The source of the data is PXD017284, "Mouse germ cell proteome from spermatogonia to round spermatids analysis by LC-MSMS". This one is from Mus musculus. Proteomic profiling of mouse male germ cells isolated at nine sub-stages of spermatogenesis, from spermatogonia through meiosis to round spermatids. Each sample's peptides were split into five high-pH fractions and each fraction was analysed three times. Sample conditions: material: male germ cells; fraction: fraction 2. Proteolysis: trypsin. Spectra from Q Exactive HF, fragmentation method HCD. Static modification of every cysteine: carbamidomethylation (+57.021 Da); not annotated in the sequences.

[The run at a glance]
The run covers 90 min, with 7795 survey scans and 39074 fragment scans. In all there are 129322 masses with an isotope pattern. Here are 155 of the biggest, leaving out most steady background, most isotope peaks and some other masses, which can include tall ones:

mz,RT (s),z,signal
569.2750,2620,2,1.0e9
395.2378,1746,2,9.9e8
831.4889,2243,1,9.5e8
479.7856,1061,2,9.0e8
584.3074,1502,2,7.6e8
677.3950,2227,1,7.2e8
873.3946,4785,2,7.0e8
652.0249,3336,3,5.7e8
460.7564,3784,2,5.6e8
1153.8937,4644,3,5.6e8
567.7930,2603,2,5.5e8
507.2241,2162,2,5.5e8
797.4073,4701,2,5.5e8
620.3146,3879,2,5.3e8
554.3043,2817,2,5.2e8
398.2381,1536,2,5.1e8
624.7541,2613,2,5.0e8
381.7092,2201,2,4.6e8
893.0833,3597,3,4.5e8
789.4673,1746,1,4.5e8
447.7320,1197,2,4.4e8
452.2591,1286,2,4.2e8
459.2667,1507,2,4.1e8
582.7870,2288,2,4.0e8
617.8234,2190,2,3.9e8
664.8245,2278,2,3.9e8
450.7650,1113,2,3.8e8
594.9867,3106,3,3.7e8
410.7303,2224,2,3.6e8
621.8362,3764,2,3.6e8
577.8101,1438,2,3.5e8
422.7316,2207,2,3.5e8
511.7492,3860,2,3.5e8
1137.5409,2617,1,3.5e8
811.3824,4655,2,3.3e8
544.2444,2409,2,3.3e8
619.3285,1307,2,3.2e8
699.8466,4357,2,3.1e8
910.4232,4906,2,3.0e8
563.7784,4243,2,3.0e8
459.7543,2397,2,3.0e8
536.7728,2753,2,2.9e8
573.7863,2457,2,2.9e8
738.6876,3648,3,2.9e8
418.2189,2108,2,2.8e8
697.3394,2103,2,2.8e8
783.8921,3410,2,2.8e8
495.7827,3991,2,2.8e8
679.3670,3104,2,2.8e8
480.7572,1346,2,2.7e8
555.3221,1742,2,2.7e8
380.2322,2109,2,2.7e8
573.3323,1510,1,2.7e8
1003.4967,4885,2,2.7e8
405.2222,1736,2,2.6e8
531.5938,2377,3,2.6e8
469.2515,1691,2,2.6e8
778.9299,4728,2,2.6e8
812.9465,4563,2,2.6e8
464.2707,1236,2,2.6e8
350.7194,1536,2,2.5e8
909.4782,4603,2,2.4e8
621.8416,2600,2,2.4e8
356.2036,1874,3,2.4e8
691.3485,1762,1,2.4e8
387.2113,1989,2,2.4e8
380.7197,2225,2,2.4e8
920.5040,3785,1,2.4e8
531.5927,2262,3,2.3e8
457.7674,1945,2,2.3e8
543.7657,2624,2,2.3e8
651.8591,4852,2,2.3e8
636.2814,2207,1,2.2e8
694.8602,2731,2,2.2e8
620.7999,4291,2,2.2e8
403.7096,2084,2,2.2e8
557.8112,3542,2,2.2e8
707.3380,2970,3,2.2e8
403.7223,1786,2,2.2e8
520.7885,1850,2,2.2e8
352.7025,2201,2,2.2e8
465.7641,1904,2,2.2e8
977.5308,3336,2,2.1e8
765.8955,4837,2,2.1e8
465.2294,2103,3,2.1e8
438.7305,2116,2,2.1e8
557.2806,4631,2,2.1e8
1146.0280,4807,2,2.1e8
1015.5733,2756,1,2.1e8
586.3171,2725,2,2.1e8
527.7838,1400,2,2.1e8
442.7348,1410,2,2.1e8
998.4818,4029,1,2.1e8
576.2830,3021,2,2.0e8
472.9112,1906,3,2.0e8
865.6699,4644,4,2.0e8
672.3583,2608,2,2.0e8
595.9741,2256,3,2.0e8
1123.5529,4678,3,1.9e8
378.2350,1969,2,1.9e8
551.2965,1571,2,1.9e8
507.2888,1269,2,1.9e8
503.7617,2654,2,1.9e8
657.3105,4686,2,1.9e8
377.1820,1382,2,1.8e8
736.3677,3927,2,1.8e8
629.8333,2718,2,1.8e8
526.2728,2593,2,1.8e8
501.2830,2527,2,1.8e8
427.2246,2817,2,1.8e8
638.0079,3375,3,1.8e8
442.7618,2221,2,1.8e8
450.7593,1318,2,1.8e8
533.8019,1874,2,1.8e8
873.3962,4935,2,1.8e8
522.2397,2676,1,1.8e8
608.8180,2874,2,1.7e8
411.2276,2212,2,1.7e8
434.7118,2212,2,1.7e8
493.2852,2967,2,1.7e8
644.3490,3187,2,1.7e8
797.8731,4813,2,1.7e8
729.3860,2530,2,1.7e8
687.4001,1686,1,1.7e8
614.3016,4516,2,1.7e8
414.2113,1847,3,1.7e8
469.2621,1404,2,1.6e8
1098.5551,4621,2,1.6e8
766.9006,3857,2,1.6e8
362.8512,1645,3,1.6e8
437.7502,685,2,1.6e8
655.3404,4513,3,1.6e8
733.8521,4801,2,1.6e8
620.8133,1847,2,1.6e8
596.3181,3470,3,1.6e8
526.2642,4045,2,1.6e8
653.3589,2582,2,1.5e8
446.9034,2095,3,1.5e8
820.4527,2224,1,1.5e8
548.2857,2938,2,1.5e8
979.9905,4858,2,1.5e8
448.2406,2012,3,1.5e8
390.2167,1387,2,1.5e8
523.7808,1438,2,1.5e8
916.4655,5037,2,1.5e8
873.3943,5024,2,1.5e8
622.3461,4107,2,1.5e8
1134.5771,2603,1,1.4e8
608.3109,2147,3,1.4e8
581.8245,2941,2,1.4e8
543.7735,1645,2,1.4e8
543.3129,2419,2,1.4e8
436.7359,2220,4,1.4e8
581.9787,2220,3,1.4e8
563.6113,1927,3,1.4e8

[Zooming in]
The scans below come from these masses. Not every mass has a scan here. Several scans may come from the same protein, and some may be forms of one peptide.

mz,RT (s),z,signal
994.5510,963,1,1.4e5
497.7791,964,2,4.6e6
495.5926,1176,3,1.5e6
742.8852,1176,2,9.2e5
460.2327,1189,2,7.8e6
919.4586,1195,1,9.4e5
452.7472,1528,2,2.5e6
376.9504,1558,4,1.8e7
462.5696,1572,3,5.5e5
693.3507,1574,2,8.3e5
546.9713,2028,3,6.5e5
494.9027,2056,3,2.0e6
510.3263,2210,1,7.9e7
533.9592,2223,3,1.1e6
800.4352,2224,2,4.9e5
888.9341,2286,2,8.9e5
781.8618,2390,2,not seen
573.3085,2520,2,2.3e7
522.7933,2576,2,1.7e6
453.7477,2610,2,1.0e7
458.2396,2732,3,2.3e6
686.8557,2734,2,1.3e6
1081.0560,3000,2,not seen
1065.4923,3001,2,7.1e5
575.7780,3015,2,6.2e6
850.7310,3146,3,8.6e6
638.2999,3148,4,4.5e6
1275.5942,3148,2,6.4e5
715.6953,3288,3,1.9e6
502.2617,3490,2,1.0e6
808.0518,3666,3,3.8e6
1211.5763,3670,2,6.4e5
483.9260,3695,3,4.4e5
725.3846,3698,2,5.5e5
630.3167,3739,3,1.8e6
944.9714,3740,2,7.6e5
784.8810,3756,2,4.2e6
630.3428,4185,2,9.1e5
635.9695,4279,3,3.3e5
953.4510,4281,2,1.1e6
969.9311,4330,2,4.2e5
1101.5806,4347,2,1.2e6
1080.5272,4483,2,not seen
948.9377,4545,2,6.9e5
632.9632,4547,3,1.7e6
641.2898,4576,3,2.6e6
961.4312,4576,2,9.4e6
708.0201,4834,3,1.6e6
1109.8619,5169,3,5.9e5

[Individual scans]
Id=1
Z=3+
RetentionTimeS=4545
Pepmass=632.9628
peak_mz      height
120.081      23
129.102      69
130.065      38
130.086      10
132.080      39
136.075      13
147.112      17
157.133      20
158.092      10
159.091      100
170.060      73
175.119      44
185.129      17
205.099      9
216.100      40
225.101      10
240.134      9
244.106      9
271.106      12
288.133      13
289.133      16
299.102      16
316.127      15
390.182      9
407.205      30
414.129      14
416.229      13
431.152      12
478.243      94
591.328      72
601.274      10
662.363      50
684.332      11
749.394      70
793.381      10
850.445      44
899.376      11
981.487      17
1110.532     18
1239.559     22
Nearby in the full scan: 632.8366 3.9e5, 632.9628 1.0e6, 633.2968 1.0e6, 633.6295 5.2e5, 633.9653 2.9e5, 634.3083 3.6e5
Suggested sequence: WEDVKEEMTSALATMR
Confidence in the match: 0.99
Source protein: MAP kinase-activated protein kinase 2 (Mapkapk2, P49138)
Marked peaks: 157.133: AL-CO internal, 158.092: y1-NH3, 159.091: imm(W), 175.119: y1, 185.129: AL internal, 288.133: a2, 289.133: y2-NH3, 316.127: b2, 390.182: y3-NH3, 407.205: y3, 431.152: b3, 478.243: y4, 591.328: y5, 662.363: y6, 684.332: y12++, 749.394: y7, 850.445: y8, 899.376: b7-NH3, 981.487: y9, 1110.532: y10, 1239.559: y11

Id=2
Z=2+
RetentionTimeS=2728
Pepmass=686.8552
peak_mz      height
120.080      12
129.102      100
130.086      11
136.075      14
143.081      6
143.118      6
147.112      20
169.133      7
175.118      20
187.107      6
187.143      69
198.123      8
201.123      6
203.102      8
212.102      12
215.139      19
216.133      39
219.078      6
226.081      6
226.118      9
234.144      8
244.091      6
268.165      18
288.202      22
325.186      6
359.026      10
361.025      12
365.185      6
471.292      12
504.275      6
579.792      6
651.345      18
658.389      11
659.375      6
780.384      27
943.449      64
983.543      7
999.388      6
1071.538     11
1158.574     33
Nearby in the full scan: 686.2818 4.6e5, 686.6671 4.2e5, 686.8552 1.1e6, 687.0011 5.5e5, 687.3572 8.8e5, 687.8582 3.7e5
Suggested sequence: TLSKYEFSEIR
Confidence in the match: 0.99
Source protein: Protein disulfide isomerase Creld2 (Creld2, Q9CYA0)
Marked peaks: 120.080: imm(F), 136.075: imm(Y), 175.118: y1, 187.143: a2, 198.123: SK-H2O internal, 201.123: LS internal, 215.139: b2, 216.133: SK internal, 288.202: y2, 504.275: y4, 579.792: y9++, 651.345: y5, 780.384: y6, 943.449: y7, 1071.538: y8, 1158.574: y9

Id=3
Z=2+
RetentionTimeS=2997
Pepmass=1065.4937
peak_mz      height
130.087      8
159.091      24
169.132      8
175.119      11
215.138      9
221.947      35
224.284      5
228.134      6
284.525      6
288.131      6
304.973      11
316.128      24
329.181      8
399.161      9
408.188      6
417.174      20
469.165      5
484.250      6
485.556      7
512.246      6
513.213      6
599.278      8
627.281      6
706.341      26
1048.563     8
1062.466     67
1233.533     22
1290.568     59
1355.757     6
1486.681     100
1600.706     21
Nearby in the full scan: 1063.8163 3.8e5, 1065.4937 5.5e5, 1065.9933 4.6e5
Suggested sequence: WETLNPVGGNPGSDSASQASR
Confidence in the match: 0.90
Source protein: Kinesin-like protein KIF14 (Kif14, L0N7N1)
Marked peaks: 159.091: imm(W), 175.119: y1, 215.138: TL internal, 228.134: LN internal, 288.131: a2, 316.128: b2, 329.181: TLN internal, 399.161: b3-H2O, 417.174: b3, 512.246: b4-H2O, 627.281: b5-NH3, 706.341: y7, 1062.466: y11, 1233.533: y13, 1290.568: y14, 1486.681: y16, 1600.706: y17

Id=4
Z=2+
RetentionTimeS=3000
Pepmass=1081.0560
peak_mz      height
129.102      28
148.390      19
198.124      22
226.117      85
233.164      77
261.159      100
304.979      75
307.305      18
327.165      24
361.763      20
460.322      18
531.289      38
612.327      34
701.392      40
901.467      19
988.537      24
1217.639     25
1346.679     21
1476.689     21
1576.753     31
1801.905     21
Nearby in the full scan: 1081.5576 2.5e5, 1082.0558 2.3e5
Suggested sequence: IFVPQTEETQSTVAVNQAAK
Confidence in the match: 0.90
Source protein: Intermembrane lipid transfer protein VPS13B (Vps13b, Q80TY5)
Marked peaks: 129.102: y1-H2O, 198.124: PQ-CO internal, 226.117: PQ internal, 233.164: a2, 261.159: b2, 327.165: PQT internal, 531.289: y5, 701.392: y7, 901.467: y17++, 988.537: y10, 1217.639: y12, 1346.679: y13, 1576.753: y15, 1801.905: y17

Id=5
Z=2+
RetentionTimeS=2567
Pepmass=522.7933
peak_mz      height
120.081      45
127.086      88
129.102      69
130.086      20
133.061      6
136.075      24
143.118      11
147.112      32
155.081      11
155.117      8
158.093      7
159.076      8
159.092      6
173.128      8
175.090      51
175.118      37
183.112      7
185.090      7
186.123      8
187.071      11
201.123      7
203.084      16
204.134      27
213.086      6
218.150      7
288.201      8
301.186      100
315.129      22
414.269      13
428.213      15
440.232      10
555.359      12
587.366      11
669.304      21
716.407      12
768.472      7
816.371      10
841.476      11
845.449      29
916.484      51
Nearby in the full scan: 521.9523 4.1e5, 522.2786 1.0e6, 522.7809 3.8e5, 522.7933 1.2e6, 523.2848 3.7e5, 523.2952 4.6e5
Suggested sequence: KAEELLWR
Confidence in the match: 0.99
Source protein: Nonsense-mediated mRNA decay factor SMG5 (Smg5, Q6ZPY2)
Marked peaks: 158.093: y1-NH3, 159.092: imm(W), 175.118: y1, 183.112: b2-NH3, 301.186: a3, 587.366: y4, 716.407: y5, 845.449: y6, 916.484: y7

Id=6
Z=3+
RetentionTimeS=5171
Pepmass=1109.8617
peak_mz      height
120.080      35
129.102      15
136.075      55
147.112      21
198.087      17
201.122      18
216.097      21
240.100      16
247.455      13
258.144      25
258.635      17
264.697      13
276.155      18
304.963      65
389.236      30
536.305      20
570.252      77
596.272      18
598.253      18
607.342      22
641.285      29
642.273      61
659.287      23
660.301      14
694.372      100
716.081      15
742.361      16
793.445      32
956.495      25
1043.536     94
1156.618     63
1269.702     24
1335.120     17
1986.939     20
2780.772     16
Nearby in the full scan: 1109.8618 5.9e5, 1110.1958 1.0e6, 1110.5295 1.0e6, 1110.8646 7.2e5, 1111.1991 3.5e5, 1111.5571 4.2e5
Suggested sequence: SDVNTAAPAGSEQLSQGGSDDALLSYVSAFIEK
Confidence in the match: 0.90
Source protein: RAD50-interacting protein 1 (Rint1, Q8BZ36)
Marked peaks: 120.080: imm(F), 129.102: y1-H2O, 136.075: imm(Y), 147.112: y1, 198.087: NT-H2O internal, 201.122: LS internal, 216.097: NT internal, 258.144: y2-H2O, 276.155: y2, 389.236: y3, 536.305: y4, 570.252: b6-H2O, 607.342: y5, 641.285: b7-H2O, 642.273: b7-NH3, 694.372: y6, 793.445: y7, 956.495: y8, 1043.536: y9, 1156.618: y10, 1269.702: y11, 1986.939: y19

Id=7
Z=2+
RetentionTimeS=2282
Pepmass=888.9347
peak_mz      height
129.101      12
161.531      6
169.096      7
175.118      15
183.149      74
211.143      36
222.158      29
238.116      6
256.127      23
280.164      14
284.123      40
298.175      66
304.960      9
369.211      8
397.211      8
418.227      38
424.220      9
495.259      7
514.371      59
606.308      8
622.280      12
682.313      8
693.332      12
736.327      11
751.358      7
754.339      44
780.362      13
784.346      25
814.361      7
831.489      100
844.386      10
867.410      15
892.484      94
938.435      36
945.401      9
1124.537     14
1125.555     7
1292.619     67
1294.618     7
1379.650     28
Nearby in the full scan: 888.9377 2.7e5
Suggested sequence: DAPISPASVASSSSTPSSK picked at isotope +1
Confidence in the match: 0.99
Source protein: Transducin-like enhancer protein 4 (Tle4, Q62441)
Marked peaks: 129.101: y1-H2O, 256.127: a3, 280.164: PIS-H2O internal, 284.123: b3, 298.175: PIS internal, 369.211: a4, 397.211: b4, 418.227: y4, 606.308: y6, 693.332: y7, 780.362: y8, 867.410: y9, 938.435: y10, 1124.537: y12, 1292.619: y14, 1379.650: y15

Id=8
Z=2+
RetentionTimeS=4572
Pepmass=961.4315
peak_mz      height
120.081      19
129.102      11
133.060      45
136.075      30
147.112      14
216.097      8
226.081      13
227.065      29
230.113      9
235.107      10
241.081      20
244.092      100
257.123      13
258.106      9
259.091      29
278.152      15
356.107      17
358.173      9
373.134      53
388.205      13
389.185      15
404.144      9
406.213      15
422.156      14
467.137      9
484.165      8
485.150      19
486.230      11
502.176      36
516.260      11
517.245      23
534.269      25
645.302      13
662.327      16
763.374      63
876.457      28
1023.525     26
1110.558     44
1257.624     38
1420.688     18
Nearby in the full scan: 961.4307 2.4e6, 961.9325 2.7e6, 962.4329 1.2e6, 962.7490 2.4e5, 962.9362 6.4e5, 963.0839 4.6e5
Suggested sequence: DQEEYFSFITQQQMK
Confidence in the match: 0.99
Source protein: X-linked lymphocyte-regulated protein 5C (Xlr5c, Q9JJR2)
Marked peaks: 120.081: imm(F), 129.102: y1-H2O, 136.075: imm(Y), 147.112: y1, 216.097: a2, 226.081: b2-H2O, 227.065: b2-NH3, 230.113: TQ internal, 235.107: FS internal, 241.081: EE-H2O internal, 244.092: b2, 257.123: QQ internal, 258.106: QE internal, 259.091: EE internal, 278.152: y2, 356.107: b3-NH3, 358.173: TQQ internal, 373.134: b3, 389.185: y3-NH3, 404.144: EEY-H2O internal, 406.213: y3, 422.156: EEY internal, 484.165: b4-H2O, 485.150: b4-NH3, 486.230: TQQQ internal, 502.176: b4, 516.260: y4-H2O, 517.245: y4-NH3, 534.269: y4, 645.302: y5-NH3, 662.327: y5, 763.374: y6, 876.457: y7, 1023.525: y8, 1110.558: y9, 1257.624: y10, 1420.688: y11

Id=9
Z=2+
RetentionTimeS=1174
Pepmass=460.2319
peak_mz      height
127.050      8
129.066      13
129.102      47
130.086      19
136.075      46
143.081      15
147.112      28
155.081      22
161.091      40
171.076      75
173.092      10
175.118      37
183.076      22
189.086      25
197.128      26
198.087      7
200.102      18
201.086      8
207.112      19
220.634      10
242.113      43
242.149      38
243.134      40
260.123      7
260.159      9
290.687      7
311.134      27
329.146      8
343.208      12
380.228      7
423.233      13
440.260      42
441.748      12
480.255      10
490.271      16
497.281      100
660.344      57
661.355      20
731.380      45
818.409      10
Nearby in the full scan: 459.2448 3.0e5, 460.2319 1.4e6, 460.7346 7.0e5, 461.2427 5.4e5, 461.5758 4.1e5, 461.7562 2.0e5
Suggested sequence: TSAYGPPAR
Confidence in the match: 0.99
Source protein: WW domain-binding protein 11 (Wbp11, Q923D5)
Marked peaks: 136.075: imm(Y), 155.081: GP internal, 161.091: a2, 171.076: b2-H2O, 175.118: y1, 189.086: b2, 220.634: y4++, 242.113: b3-H2O, 260.123: b3, 343.208: y3, 423.233: y4-NH3, 440.260: y4, 480.255: y5-NH3, 497.281: y5, 660.344: y6, 731.380: y7, 818.409: y8

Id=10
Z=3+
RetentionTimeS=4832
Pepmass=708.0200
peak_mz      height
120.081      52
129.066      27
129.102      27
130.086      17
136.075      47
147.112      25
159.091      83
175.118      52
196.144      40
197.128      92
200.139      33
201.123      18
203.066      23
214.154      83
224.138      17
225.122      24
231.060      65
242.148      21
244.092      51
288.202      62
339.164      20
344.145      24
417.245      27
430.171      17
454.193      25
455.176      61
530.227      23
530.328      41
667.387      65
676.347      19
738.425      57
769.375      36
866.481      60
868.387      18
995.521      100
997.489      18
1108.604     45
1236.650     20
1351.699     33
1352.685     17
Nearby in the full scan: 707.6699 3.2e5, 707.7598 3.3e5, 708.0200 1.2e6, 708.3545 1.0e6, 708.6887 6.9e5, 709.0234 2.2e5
Suggested sequence: QLN[Deamidated]DLWDQIEQAHLELR
Confidence in the match: 0.95
Source protein: Cell division cycle 5-like protein (Cdc5l, Q6A068)
Marked peaks: 159.091: imm(W), 175.118: y1, 203.066: N[Deamidated]D-CO internal, 214.154: a2, 224.138: b2-H2O, 225.122: b2-NH3, 231.060: N[Deamidated]D internal, 242.148: b2, 244.092: DQ internal, 288.202: y2, 339.164: b3-H2O, 344.145: LN[Deamidated]D internal, 417.245: y3, 430.171: WDQ internal, 454.193: b4-H2O, 455.176: b4-NH3, 530.328: y4, 667.387: y5, 676.347: y11++, 738.425: y6, 866.481: y7, 868.387: b7-H2O, 995.521: y8, 997.489: y16++, 1108.604: y9, 1236.650: y10, 1351.699: y11

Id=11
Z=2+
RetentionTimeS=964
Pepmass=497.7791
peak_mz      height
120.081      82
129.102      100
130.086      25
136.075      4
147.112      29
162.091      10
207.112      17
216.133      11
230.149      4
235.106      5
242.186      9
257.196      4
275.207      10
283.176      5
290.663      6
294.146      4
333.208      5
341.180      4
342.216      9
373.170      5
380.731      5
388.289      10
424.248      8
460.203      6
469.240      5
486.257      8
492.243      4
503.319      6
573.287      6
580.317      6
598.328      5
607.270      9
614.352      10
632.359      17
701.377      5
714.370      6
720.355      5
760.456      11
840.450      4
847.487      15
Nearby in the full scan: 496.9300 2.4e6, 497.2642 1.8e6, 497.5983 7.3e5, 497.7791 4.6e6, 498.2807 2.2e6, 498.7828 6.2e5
Suggested sequence: FSKEDLKK
Confidence in the match: 0.99
Source protein: Cell division cycle 5-like protein (Cdc5l, Q6A068)
Marked peaks: 120.081: imm(F), 129.102: y1-H2O, 130.086: y1-NH3, 147.112: y1, 207.112: a2, 216.133: SK internal, 235.106: b2, 242.186: LK internal, 257.196: y2-H2O, 275.207: y2, 373.170: KED internal, 380.731: y6++, 388.289: y3, 424.248: y7++, 460.203: SKED internal, 486.257: KEDL internal, 492.243: b4, 503.319: y4, 607.270: b5, 614.352: y5-H2O, 632.359: y5, 720.355: b6, 760.456: y6, 847.487: y7

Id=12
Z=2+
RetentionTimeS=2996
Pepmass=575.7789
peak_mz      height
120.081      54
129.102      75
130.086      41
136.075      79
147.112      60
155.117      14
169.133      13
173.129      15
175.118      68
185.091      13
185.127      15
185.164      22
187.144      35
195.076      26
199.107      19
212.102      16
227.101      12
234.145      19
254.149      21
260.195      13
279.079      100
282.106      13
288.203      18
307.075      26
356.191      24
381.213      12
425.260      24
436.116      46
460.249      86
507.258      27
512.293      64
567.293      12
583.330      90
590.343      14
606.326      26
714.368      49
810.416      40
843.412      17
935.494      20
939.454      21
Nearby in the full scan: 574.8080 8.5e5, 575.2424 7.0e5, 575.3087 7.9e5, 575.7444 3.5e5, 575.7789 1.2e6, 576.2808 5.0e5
Suggested sequence: NPEGFVCSLK
Confidence in the match: 0.99
Source protein: Decapping and exoribonuclease protein (Dxo, O70348)
Marked peaks: 120.081: imm(F), 129.102: y1-H2O, 130.086: y1-NH3, 147.112: y1, 195.076: b2-NH3, 212.102: b2, 260.195: y2, 507.258: y4, 606.326: y5, 810.416: y7, 939.454: y8

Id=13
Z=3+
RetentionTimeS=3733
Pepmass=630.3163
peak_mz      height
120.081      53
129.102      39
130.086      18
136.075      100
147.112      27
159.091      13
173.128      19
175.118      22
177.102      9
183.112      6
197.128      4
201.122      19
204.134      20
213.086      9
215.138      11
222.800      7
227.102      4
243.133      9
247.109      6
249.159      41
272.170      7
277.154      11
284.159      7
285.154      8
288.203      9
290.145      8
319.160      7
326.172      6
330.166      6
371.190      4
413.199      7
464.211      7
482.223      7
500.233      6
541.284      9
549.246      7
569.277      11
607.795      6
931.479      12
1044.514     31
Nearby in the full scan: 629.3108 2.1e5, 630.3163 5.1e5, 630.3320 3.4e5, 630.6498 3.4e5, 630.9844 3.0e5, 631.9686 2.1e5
Suggested sequence: LYGVQFHPEVGLTEN[Deamidated]GK
Confidence in the match: 0.90
Source protein: GMP synthase [glutamine-hydrolyzing] (Gmps, Q3THK7)
Marked peaks: 120.081: imm(F), 129.102: y1-H2O, 130.086: y1-NH3, 136.075: imm(Y), 147.112: y1, 197.128: LT-H2O internal, 204.134: y2, 215.138: LT internal, 227.102: PE internal, 249.159: a2, 277.154: b2, 285.154: GVQ internal, 319.160: y3, 326.172: PEV internal, 549.246: y5, 1044.514: y10

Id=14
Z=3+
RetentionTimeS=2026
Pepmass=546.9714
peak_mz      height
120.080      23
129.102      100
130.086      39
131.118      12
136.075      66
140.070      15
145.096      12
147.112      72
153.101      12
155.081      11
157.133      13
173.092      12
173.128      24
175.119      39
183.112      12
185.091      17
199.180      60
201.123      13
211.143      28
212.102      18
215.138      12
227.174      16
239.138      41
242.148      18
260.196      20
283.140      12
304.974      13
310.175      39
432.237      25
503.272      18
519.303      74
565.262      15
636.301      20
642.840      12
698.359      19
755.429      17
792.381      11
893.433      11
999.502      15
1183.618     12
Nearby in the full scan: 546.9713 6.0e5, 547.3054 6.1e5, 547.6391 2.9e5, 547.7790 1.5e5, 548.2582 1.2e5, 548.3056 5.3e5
Suggested sequence: ILQTAIEDHETKLK
Confidence in the match: 0.99
Source protein: X-linked lymphocyte-regulated protein 5C (Xlr5c, Q9JJR2)
Marked peaks: 129.102: y1-H2O, 130.086: y1-NH3, 147.112: y1, 199.180: a2, 227.174: b2, 260.196: y2, 642.840: y11++, 698.359: y12-NH3++, 755.429: y6, 999.502: y8, 1183.618: y10

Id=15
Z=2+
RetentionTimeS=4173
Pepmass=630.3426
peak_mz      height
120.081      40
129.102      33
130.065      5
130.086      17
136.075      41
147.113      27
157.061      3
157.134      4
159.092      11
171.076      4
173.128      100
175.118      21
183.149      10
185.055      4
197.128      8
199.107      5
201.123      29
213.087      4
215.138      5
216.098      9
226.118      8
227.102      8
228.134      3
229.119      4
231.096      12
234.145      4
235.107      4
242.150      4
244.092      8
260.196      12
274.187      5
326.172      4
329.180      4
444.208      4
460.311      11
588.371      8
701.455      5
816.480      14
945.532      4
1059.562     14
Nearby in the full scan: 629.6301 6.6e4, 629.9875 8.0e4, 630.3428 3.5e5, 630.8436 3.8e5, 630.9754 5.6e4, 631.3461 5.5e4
Suggested sequence: SLNEN[Deamidated]LQSILK
Confidence in the match: 0.99
Source protein: X-linked lymphocyte-regulated protein 5C (Xlr5c, Q9JJR2)
Marked peaks: 129.102: y1-H2O, 130.086: y1-NH3, 147.113: y1, 173.128: a2, 201.123: b2, 216.098: QS internal, 228.134: LN internal, 229.119: N[Deamidated]L internal, 242.150: LQ internal, 244.092: NE internal, 260.196: y2, 329.180: LQS internal, 444.208: b4, 460.311: y4, 588.371: y5, 701.455: y6, 816.480: y7, 1059.562: y9

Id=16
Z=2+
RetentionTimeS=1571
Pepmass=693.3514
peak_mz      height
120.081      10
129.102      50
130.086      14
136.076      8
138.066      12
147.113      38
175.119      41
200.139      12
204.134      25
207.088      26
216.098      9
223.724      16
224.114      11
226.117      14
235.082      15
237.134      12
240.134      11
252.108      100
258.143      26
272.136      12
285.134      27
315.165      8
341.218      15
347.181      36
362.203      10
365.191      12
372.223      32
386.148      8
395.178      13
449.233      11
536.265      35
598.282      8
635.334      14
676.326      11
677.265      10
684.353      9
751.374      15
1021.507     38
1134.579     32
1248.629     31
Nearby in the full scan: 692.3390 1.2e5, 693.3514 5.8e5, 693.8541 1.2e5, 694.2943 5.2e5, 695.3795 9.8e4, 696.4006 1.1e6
Suggested sequence: HNIGSLEVSSSQK
Confidence in the match: 0.99
Source protein: Kinesin-like protein KIF14 (Kif14, L0N7N1)
Marked peaks: 129.102: y1-H2O, 130.086: y1-NH3, 147.113: y1, 216.098: SQ internal, 224.114: a2, 235.082: b2-NH3, 252.108: b2, 258.143: y2-NH3, 347.181: b3-H2O, 362.203: y3, 365.191: b3, 449.233: y4, 536.265: y5, 635.334: y6, 684.353: precursor-H2O++, 751.374: b7, 1021.507: y10, 1248.629: y12

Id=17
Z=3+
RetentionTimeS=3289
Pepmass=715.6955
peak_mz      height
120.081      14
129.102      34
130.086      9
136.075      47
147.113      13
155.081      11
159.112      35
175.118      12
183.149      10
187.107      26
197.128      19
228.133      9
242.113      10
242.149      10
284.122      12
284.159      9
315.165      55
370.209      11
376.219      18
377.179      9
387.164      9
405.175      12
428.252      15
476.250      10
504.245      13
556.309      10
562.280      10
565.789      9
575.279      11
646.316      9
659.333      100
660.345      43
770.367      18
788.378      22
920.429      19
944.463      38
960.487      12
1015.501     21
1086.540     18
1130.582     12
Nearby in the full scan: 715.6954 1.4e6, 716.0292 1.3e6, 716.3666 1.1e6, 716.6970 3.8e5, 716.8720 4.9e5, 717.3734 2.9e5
Suggested sequence: SVQLQPGSYVAAGVEPGESAAK
Confidence in the match: 0.99
Source protein: F-box only protein 7 (Fbxo7, Q3U7U3)
Marked peaks: 129.102: y1-H2O, 130.086: y1-NH3, 136.075: imm(Y), 147.113: y1, 155.081: PG internal, 159.112: a2, 187.107: b2, 228.133: VQ internal, 242.113: PGS internal, 242.149: QL internal, 284.122: EPG internal, 315.165: b3, 370.209: QLQ internal, 376.219: y4, 405.175: PGSY internal, 428.252: b4, 504.245: PGSYV internal, 556.309: b5, 562.280: y6, 575.279: PGSYVA internal, 659.333: y7, 770.367: y8-H2O, 788.378: y8, 944.463: y10, 960.487: b9, 1015.501: y11, 1086.540: y12, 1130.582: b11

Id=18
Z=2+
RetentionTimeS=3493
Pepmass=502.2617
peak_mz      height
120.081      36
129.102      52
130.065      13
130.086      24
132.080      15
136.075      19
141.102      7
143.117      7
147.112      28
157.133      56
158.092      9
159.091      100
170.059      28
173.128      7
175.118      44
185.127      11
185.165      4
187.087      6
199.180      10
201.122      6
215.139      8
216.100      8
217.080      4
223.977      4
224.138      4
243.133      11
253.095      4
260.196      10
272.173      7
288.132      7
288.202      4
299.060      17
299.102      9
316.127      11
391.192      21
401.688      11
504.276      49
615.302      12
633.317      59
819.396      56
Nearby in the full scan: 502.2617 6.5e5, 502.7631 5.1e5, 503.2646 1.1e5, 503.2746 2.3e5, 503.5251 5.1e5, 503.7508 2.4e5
Suggested sequence: ALWELSER
Confidence in the match: 0.99
Source protein: WW domain-containing oxidoreductase (Wwox, Q91WL8)
Marked peaks: 157.133: a2, 158.092: y1-NH3, 159.091: imm(W), 173.128: LS-CO internal, 175.118: y1, 185.127: b2, 201.122: LS internal, 215.139: EL-CO internal, 217.080: SE internal, 243.133: EL internal, 288.132: WE-CO internal, 316.127: WE internal, 391.192: y3, 401.688: y6-NH3++, 504.276: y4, 615.302: y5-H2O, 633.317: y5, 819.396: y6

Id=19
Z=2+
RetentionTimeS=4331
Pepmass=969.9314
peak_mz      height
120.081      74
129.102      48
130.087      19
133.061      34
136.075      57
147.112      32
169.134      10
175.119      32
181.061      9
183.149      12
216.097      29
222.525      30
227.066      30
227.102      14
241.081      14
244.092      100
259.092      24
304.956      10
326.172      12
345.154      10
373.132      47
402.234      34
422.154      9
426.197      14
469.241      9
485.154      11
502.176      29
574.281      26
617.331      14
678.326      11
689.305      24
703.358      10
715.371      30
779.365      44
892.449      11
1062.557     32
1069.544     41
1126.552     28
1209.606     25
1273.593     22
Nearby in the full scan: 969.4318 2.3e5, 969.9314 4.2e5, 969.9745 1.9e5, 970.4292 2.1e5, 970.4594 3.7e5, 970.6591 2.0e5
Suggested sequence: DQEEYFSFITQQQM[Oxidation]K picked at isotope +1
Confidence in the match: 0.99
Source protein: X-linked lymphocyte-regulated protein 5C (Xlr5c, Q9JJR2)
Marked peaks: 120.081: imm(F), 129.102: y1-H2O, 130.087: y1-NH3, 136.075: imm(Y), 147.112: y1, 216.097: a2, 227.066: b2-NH3, 241.081: EE-H2O internal, 244.092: b2, 259.092: EE internal, 373.132: b3, 422.154: EEY internal, 485.154: b4-NH3, 502.176: b4, 678.326: y5, 715.371: y6-CH4SO, 779.365: y6, 892.449: y7, 1062.557: y9-CH4SO, 1126.552: y9

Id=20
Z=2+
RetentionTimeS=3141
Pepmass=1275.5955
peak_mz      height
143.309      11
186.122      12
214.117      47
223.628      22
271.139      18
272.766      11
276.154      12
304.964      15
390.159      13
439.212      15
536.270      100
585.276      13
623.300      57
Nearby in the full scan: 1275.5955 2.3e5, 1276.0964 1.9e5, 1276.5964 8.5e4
Suggested sequence: NVGFATNNSEHITYLEHSPYEK
Confidence in the match: 0.90
Source protein: Cell division cycle 5-like protein (Cdc5l, Q6A068)
Marked peaks: 186.122: a2, 214.117: b2, 271.139: b3, 276.154: y2, 439.212: y3, 536.270: y4, 623.300: y5

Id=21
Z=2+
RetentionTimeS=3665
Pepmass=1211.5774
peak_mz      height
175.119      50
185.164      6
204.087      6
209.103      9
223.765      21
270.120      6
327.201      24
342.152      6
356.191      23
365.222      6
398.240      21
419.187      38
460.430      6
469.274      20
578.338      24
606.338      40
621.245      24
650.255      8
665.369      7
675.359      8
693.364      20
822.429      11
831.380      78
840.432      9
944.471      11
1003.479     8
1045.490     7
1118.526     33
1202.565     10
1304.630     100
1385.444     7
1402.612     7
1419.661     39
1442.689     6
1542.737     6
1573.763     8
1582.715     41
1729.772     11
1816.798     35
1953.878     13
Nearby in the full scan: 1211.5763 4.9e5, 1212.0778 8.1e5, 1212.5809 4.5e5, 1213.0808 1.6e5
Suggested sequence: VINAAHSFYN[Deamidated]GTTTLPISDEDR
Confidence in the match: 0.99
Source protein: GMP synthase [glutamine-hydrolyzing] (Gmps, Q3THK7)
Marked peaks: 175.119: y1, 185.164: a2, 209.103: AH internal, 327.201: b3, 398.240: b4, 419.187: y3, 469.274: b5, 578.338: a6, 606.338: b6, 621.245: y5, 665.369: a7, 675.359: b7-H2O, 693.364: b7, 822.429: b8-H2O, 831.380: y7, 840.432: b8, 944.471: y8, 1118.526: b10, 1202.565: precursor-H2O++, 1304.630: y12, 1402.612: y13-NH3, 1419.661: y13, 1573.763: b15-H2O, 1582.715: y14, 1729.772: y15, 1816.798: y16, 1953.878: y17

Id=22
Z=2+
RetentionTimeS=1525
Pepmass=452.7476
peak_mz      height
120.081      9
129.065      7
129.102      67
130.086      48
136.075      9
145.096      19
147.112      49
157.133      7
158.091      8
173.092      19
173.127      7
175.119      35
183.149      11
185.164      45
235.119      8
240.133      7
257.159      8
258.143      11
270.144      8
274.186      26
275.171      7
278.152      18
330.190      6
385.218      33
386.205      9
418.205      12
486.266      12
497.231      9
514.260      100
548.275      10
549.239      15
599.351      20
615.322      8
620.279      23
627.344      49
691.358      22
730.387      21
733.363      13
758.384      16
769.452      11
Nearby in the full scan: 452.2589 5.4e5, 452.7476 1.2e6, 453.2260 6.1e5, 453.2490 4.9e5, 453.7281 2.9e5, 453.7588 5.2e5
Suggested sequence: RIDEIMK
Confidence in the match: 0.90
Source protein: MAP7 domain-containing protein 2 (Map7d2, A2AG50) (or a close relative)
Marked peaks: 129.102: y1-H2O, 130.086: y1-NH3, 147.112: y1, 278.152: y2, 385.218: b3, 486.266: a4, 497.231: b4-NH3, 514.260: b4, 599.351: a5, 627.344: b5, 730.387: a6, 758.384: b6

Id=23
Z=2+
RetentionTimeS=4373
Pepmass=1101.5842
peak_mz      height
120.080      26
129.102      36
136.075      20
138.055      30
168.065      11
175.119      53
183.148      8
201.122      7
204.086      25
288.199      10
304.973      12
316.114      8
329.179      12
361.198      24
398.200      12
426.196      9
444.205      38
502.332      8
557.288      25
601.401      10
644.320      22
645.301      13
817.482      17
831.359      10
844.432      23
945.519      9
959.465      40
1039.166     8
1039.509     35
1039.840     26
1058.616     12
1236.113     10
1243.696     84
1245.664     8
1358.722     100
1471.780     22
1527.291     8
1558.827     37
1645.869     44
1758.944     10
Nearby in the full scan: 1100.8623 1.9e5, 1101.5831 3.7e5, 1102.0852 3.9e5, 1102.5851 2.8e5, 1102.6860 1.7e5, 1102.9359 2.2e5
Suggested sequence: KAEDLSSLN[Deamidated]GQLQSEVTLLR
Confidence in the match: 0.99
Source protein: Cyclic AMP-dependent transcription factor ATF-2 (Atf2, P16951)
Marked peaks: 175.119: y1, 201.122: LS internal, 288.199: y2, 316.114: AED internal, 329.179: b3, 426.196: b4-H2O, 444.205: b4, 502.332: y4, 557.288: b5, 601.401: y5, 644.320: b6, 817.482: y7, 844.432: b8, 945.519: y8, 959.465: b9, 1058.616: y9, 1243.696: y11, 1358.722: y12, 1471.780: y13, 1558.827: y14, 1645.869: y15, 1758.944: y16

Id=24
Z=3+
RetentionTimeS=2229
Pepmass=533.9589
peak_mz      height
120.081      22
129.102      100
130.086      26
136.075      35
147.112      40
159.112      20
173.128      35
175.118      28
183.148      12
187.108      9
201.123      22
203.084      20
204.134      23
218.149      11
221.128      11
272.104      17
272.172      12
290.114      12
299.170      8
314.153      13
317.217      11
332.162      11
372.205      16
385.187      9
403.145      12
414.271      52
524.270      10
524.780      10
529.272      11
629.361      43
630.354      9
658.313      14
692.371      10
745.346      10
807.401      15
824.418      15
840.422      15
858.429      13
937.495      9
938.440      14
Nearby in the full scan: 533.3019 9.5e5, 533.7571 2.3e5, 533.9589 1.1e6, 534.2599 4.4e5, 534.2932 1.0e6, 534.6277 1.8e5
Suggested sequence: RKEDELSIGSAPLGK
Confidence in the match: 0.99
Source protein: Intermembrane lipid transfer protein VPS13B (Vps13b, Q80TY5)
Marked peaks: 129.102: y1-H2O, 130.086: y1-NH3, 147.112: y1, 159.112: y3++, 187.108: y2-NH3, 204.134: y2, 317.217: y3, 414.271: y4, 529.272: b4, 629.361: y7, 658.313: b5, 840.422: b7-H2O, 858.429: b7

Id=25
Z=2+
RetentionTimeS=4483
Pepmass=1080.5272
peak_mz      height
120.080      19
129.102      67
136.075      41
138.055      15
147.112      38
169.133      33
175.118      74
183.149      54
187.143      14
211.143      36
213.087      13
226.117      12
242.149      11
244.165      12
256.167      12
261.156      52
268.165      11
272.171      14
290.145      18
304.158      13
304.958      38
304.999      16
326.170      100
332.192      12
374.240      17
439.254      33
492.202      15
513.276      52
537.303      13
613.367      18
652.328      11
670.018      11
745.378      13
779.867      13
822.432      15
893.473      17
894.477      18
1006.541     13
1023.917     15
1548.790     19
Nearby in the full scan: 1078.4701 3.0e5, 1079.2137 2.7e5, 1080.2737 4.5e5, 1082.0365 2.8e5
Suggested sequence: unknown

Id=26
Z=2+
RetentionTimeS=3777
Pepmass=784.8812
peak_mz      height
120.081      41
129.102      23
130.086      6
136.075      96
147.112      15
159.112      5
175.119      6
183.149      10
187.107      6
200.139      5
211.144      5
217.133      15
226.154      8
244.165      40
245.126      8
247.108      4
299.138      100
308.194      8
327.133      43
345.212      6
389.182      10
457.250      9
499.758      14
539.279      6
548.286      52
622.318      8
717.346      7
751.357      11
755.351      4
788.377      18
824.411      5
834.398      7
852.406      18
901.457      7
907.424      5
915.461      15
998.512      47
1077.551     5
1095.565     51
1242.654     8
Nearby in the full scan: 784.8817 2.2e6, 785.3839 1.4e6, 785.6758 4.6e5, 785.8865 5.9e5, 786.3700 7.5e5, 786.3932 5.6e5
Suggested sequence: YYFPPIANEETPK
Confidence in the match: 0.99
Source protein: MAP7 domain-containing protein 2 (Map7d2, A2AG50)
Marked peaks: 120.081: imm(F), 129.102: y1-H2O, 130.086: y1-NH3, 136.075: imm(Y), 147.112: y1, 183.149: PI-CO internal, 211.144: PI internal, 217.133: FP-CO internal, 226.154: y2-H2O, 244.165: y2, 245.126: FP internal, 299.138: a2, 308.194: PPI internal, 327.133: b2, 345.212: y3, 499.758: y9++, 539.279: y10-H2O++, 548.286: y10++, 622.318: PPIANE internal, 717.346: y6, 788.377: y7, 901.457: y8, 998.512: y9, 1077.551: y10-H2O, 1095.565: y10

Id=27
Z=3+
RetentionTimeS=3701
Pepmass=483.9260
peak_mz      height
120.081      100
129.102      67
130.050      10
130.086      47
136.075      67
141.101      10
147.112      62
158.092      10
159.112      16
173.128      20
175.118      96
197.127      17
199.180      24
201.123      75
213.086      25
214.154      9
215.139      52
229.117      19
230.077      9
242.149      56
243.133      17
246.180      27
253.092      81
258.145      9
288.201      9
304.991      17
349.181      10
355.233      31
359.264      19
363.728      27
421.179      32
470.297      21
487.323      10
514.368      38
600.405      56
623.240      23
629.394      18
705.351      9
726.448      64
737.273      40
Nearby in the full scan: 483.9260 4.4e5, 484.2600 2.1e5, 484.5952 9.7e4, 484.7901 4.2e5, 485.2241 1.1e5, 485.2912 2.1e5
Suggested sequence: HDPASDNILQLVK
Confidence in the match: 0.99
Source protein: Serine/threonine-protein kinase D1 (Prkd1, Q62101)
Marked peaks: 129.102: y1-H2O, 130.086: y1-NH3, 147.112: y1, 246.180: y2, 253.092: b2, 355.233: ILQ internal, 359.264: y3, 421.179: b4, 470.297: y4-NH3, 487.323: y4, 600.405: y5, 623.240: b6

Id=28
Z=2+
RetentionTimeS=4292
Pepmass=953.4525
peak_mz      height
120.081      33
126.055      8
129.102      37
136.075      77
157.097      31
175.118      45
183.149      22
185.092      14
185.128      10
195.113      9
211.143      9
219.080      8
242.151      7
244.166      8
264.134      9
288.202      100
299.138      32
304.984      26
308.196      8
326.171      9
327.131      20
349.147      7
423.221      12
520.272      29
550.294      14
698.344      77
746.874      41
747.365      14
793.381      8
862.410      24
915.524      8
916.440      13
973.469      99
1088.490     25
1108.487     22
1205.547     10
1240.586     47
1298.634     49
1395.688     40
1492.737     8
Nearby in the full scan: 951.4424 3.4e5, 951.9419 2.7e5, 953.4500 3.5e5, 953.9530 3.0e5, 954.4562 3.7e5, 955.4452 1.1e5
Suggested sequence: YYSPPPIN[Deamidated]GPGPDFDLR
Confidence in the match: 0.99
Source protein: Decapping and exoribonuclease protein (Dxo, O70348)
Marked peaks: 120.081: imm(F), 136.075: imm(Y), 157.097: SP-CO internal, 175.118: y1, 183.149: PI-CO internal, 185.092: SP internal, 195.113: PP internal, 211.143: PI internal, 288.202: y2, 299.138: a2, 308.196: PPI internal, 326.171: PIN[Deamidated] internal, 327.131: b2, 423.221: PPIN[Deamidated] internal, 520.272: PPPIN[Deamidated] internal, 550.294: y4, 698.344: y13++, 746.874: y14++, 916.440: y8, 973.469: y9, 1088.490: y10, 1298.634: y12, 1395.688: y13, 1492.737: y14

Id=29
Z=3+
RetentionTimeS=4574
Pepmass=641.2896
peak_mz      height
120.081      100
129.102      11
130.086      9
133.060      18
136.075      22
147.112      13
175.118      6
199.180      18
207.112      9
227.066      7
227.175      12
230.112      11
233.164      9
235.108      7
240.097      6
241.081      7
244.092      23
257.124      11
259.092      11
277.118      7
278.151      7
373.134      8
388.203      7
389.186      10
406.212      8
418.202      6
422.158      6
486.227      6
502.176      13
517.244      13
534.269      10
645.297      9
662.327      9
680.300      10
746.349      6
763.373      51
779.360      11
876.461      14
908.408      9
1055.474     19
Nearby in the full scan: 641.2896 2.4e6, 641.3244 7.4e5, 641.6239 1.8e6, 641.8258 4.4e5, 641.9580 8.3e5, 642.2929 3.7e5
The same neutral mass as scan 8, at another charge and at about the same time. Recurring here: that scan's b4, y1, y2, y3, y4, y5, y6 and y7.
Suggested sequence: DQEEYFSFITQQQMK
Confidence in the match: 0.99
Source protein: X-linked lymphocyte-regulated protein 5C (Xlr5c, Q9JJR2)
Marked peaks: 120.081: imm(F), 129.102: y1-H2O, 130.086: y1-NH3, 136.075: imm(Y), 147.112: y1, 207.112: FS-CO internal, 227.066: b2-NH3, 230.112: TQ internal, 235.108: FS internal, 241.081: EE-H2O internal, 244.092: b2, 257.124: QQ internal, 259.092: EE internal, 278.151: y2, 373.134: b3, 388.203: y3-H2O, 389.186: y3-NH3, 406.212: y3, 486.227: TQQQ internal, 502.176: b4, 517.244: y4-NH3, 534.269: y4, 645.297: y5-NH3, 662.327: y5, 746.349: y6-NH3, 763.373: y6, 876.461: y7
Likely interfering peptide: ILFEVFDENR [z=2] - 175.118: y1, 227.175: b2, 418.202: y3, 680.300: y5, 908.408: y7, 1055.474: y8

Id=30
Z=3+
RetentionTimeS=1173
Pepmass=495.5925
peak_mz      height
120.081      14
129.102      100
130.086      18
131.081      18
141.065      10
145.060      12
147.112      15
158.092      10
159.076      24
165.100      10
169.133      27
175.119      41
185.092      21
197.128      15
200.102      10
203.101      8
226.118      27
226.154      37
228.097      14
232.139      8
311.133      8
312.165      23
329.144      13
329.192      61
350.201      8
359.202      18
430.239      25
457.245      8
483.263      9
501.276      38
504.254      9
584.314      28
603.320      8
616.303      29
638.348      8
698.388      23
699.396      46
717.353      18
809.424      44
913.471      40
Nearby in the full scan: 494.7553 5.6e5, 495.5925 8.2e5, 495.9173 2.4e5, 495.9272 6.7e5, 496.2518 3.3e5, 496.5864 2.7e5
Suggested sequence: SGTTPKPVTN[Deamidated]ATPGR
Confidence in the match: 0.99
Source protein: Cell division cycle 5-like protein (Cdc5l, Q6A068)
Marked peaks: 145.060: b2, 158.092: y1-NH3, 165.100: y3++, 175.119: y1, 228.097: b3-H2O, 232.139: y2, 312.165: y3-NH3, 329.144: b4-H2O, 329.192: y3, 430.239: y4, 457.245: y9++, 483.263: y5-H2O, 501.276: y5, 616.303: y6, 638.348: PKPVTN[Deamidated] internal, 717.353: y7, 913.471: y9

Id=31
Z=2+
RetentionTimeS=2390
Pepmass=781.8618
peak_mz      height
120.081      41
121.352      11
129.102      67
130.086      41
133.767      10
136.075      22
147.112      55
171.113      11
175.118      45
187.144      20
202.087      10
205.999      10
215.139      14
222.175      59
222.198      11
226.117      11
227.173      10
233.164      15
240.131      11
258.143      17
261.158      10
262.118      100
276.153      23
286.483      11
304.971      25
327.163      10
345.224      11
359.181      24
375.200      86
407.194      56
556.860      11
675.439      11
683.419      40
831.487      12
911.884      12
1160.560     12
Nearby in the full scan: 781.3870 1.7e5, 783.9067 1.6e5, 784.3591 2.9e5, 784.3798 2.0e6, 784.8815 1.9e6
Suggested sequence: no peptide assigned

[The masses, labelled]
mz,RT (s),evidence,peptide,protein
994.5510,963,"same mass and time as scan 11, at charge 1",FSKEDLKK,Cdc5l
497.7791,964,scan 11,FSKEDLKK,Cdc5l
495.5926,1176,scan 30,SGTTPKPVTN[Deamidated]ATPGR,Cdc5l
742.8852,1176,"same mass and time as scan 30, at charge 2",SGTTPKPVTN[Deamidated]ATPGR,Cdc5l
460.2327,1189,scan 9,TSAYGPPAR,Wbp11
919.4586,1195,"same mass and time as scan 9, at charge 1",TSAYGPPAR,Wbp11
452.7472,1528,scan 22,RIDEIMK,Map7d2 (or a close relative)
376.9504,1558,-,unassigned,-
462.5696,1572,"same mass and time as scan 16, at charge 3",HNIGSLEVSSSQK,Kif14
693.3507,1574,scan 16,HNIGSLEVSSSQK,Kif14
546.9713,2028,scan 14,ILQTAIEDHETKLK,Xlr5c
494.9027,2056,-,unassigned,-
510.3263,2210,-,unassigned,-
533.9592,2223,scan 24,RKEDELSIGSAPLGK,Vps13b
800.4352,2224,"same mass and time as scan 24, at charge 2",RKEDELSIGSAPLGK,Vps13b
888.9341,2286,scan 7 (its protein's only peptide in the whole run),DAPISPASVASSSSTPSSK picked at isotope +1,Tle4 (rests on one peptide)
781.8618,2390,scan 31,unassigned,-
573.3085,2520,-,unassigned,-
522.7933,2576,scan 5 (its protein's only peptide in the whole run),KAEELLWR,Smg5 (rests on one peptide)
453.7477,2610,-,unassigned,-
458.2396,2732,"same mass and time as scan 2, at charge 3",TLSKYEFSEIR,Creld2
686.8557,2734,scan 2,TLSKYEFSEIR,Creld2
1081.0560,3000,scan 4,IFVPQTEETQSTVAVNQAAK,Vps13b
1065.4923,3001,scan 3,WETLNPVGGNPGSDSASQASR,Kif14
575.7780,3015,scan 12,NPEGFVCSLK,Dxo
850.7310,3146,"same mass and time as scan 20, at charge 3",NVGFATNNSEHITYLEHSPYEK,Cdc5l
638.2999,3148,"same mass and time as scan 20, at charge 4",NVGFATNNSEHITYLEHSPYEK,Cdc5l
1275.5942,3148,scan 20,NVGFATNNSEHITYLEHSPYEK,Cdc5l
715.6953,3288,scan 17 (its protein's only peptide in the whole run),SVQLQPGSYVAAGVEPGESAAK,Fbxo7 (rests on one peptide)
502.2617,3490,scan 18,ALWELSER,Wwox
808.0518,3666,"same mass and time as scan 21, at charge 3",VINAAHSFYN[Deamidated]GTTTLPISDEDR,Gmps
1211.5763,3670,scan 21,VINAAHSFYN[Deamidated]GTTTLPISDEDR,Gmps
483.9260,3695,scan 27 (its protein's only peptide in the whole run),HDPASDNILQLVK,Prkd1 (rests on one peptide)
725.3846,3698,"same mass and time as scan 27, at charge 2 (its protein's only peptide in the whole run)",HDPASDNILQLVK,Prkd1 (rests on one peptide)
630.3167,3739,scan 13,LYGVQFHPEVGLTEN[Deamidated]GK,Gmps
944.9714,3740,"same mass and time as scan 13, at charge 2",LYGVQFHPEVGLTEN[Deamidated]GK,Gmps
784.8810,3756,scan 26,YYFPPIANEETPK,Map7d2
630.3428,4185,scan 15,SLNEN[Deamidated]LQSILK,Xlr5c
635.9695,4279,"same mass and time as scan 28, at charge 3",YYSPPPIN[Deamidated]GPGPDFDLR,Dxo
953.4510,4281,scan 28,YYSPPPIN[Deamidated]GPGPDFDLR,Dxo
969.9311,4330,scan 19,DQEEYFSFITQQQM[Oxidation]K picked at isotope +1,Xlr5c
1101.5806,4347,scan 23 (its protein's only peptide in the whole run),KAEDLSSLN[Deamidated]GQLQSEVTLLR,Atf2 (rests on one peptide)
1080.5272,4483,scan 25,unassigned,-
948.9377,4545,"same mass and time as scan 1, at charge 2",WEDVKEEMTSALATMR,Mapkapk2
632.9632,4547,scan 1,WEDVKEEMTSALATMR,Mapkapk2
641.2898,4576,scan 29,DQEEYFSFITQQQMK,Xlr5c
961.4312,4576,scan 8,DQEEYFSFITQQQMK,Xlr5c
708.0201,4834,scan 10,QLN[Deamidated]DLWDQIEQAHLELR,Cdc5l
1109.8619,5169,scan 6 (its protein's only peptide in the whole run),SDVNTAAPAGSEQLSQGGSDDALLSYVSAFIEK,Rint1 (rests on one peptide)

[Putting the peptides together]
- Scans 3 and 16: 2 peptides of Kinesin-like protein KIF14 (Kif14, L0N7N1). These scans cover residues 10-22 and 131-151 of its 1674 residues.
- Scans 4 and 24: 2 peptides of Intermembrane lipid transfer protein VPS13B (Vps13b, Q80TY5). These scans cover residues 992-1006 and 1530-1549 of its 3993 residues.
- Scans 8, 14, 15, 19 and 29: 3 peptides of X-linked lymphocyte-regulated protein 5C (Xlr5c, Q9JJR2). These scans cover residues 95-105 and 138-166 of its 179 residues.
- Scans 10, 11, 20 and 30: 4 peptides of Cell division cycle 5-like protein (Cdc5l, Q6A068). These scans cover residues 427-441, 602-631 and 734-750 of its 802 residues.
- Scans 12 and 28: 2 peptides of Decapping and exoribonuclease protein (Dxo, O70348). These scans cover residues 69-85 and 295-304 of its 397 residues.
- Scans 13 and 21: 2 peptides of GMP synthase [glutamine-hydrolyzing] (Gmps, Q3THK7). These scans cover residues 184-200 and 296-317 of its 693 residues.
- Scans 22 and 26: 2 peptides of MAP7 domain-containing protein 2 (Map7d2, A2AG50). These scans cover residues 361-373 and 589-595 of its 781 residues. 1 of the peptides could also come from a close relative.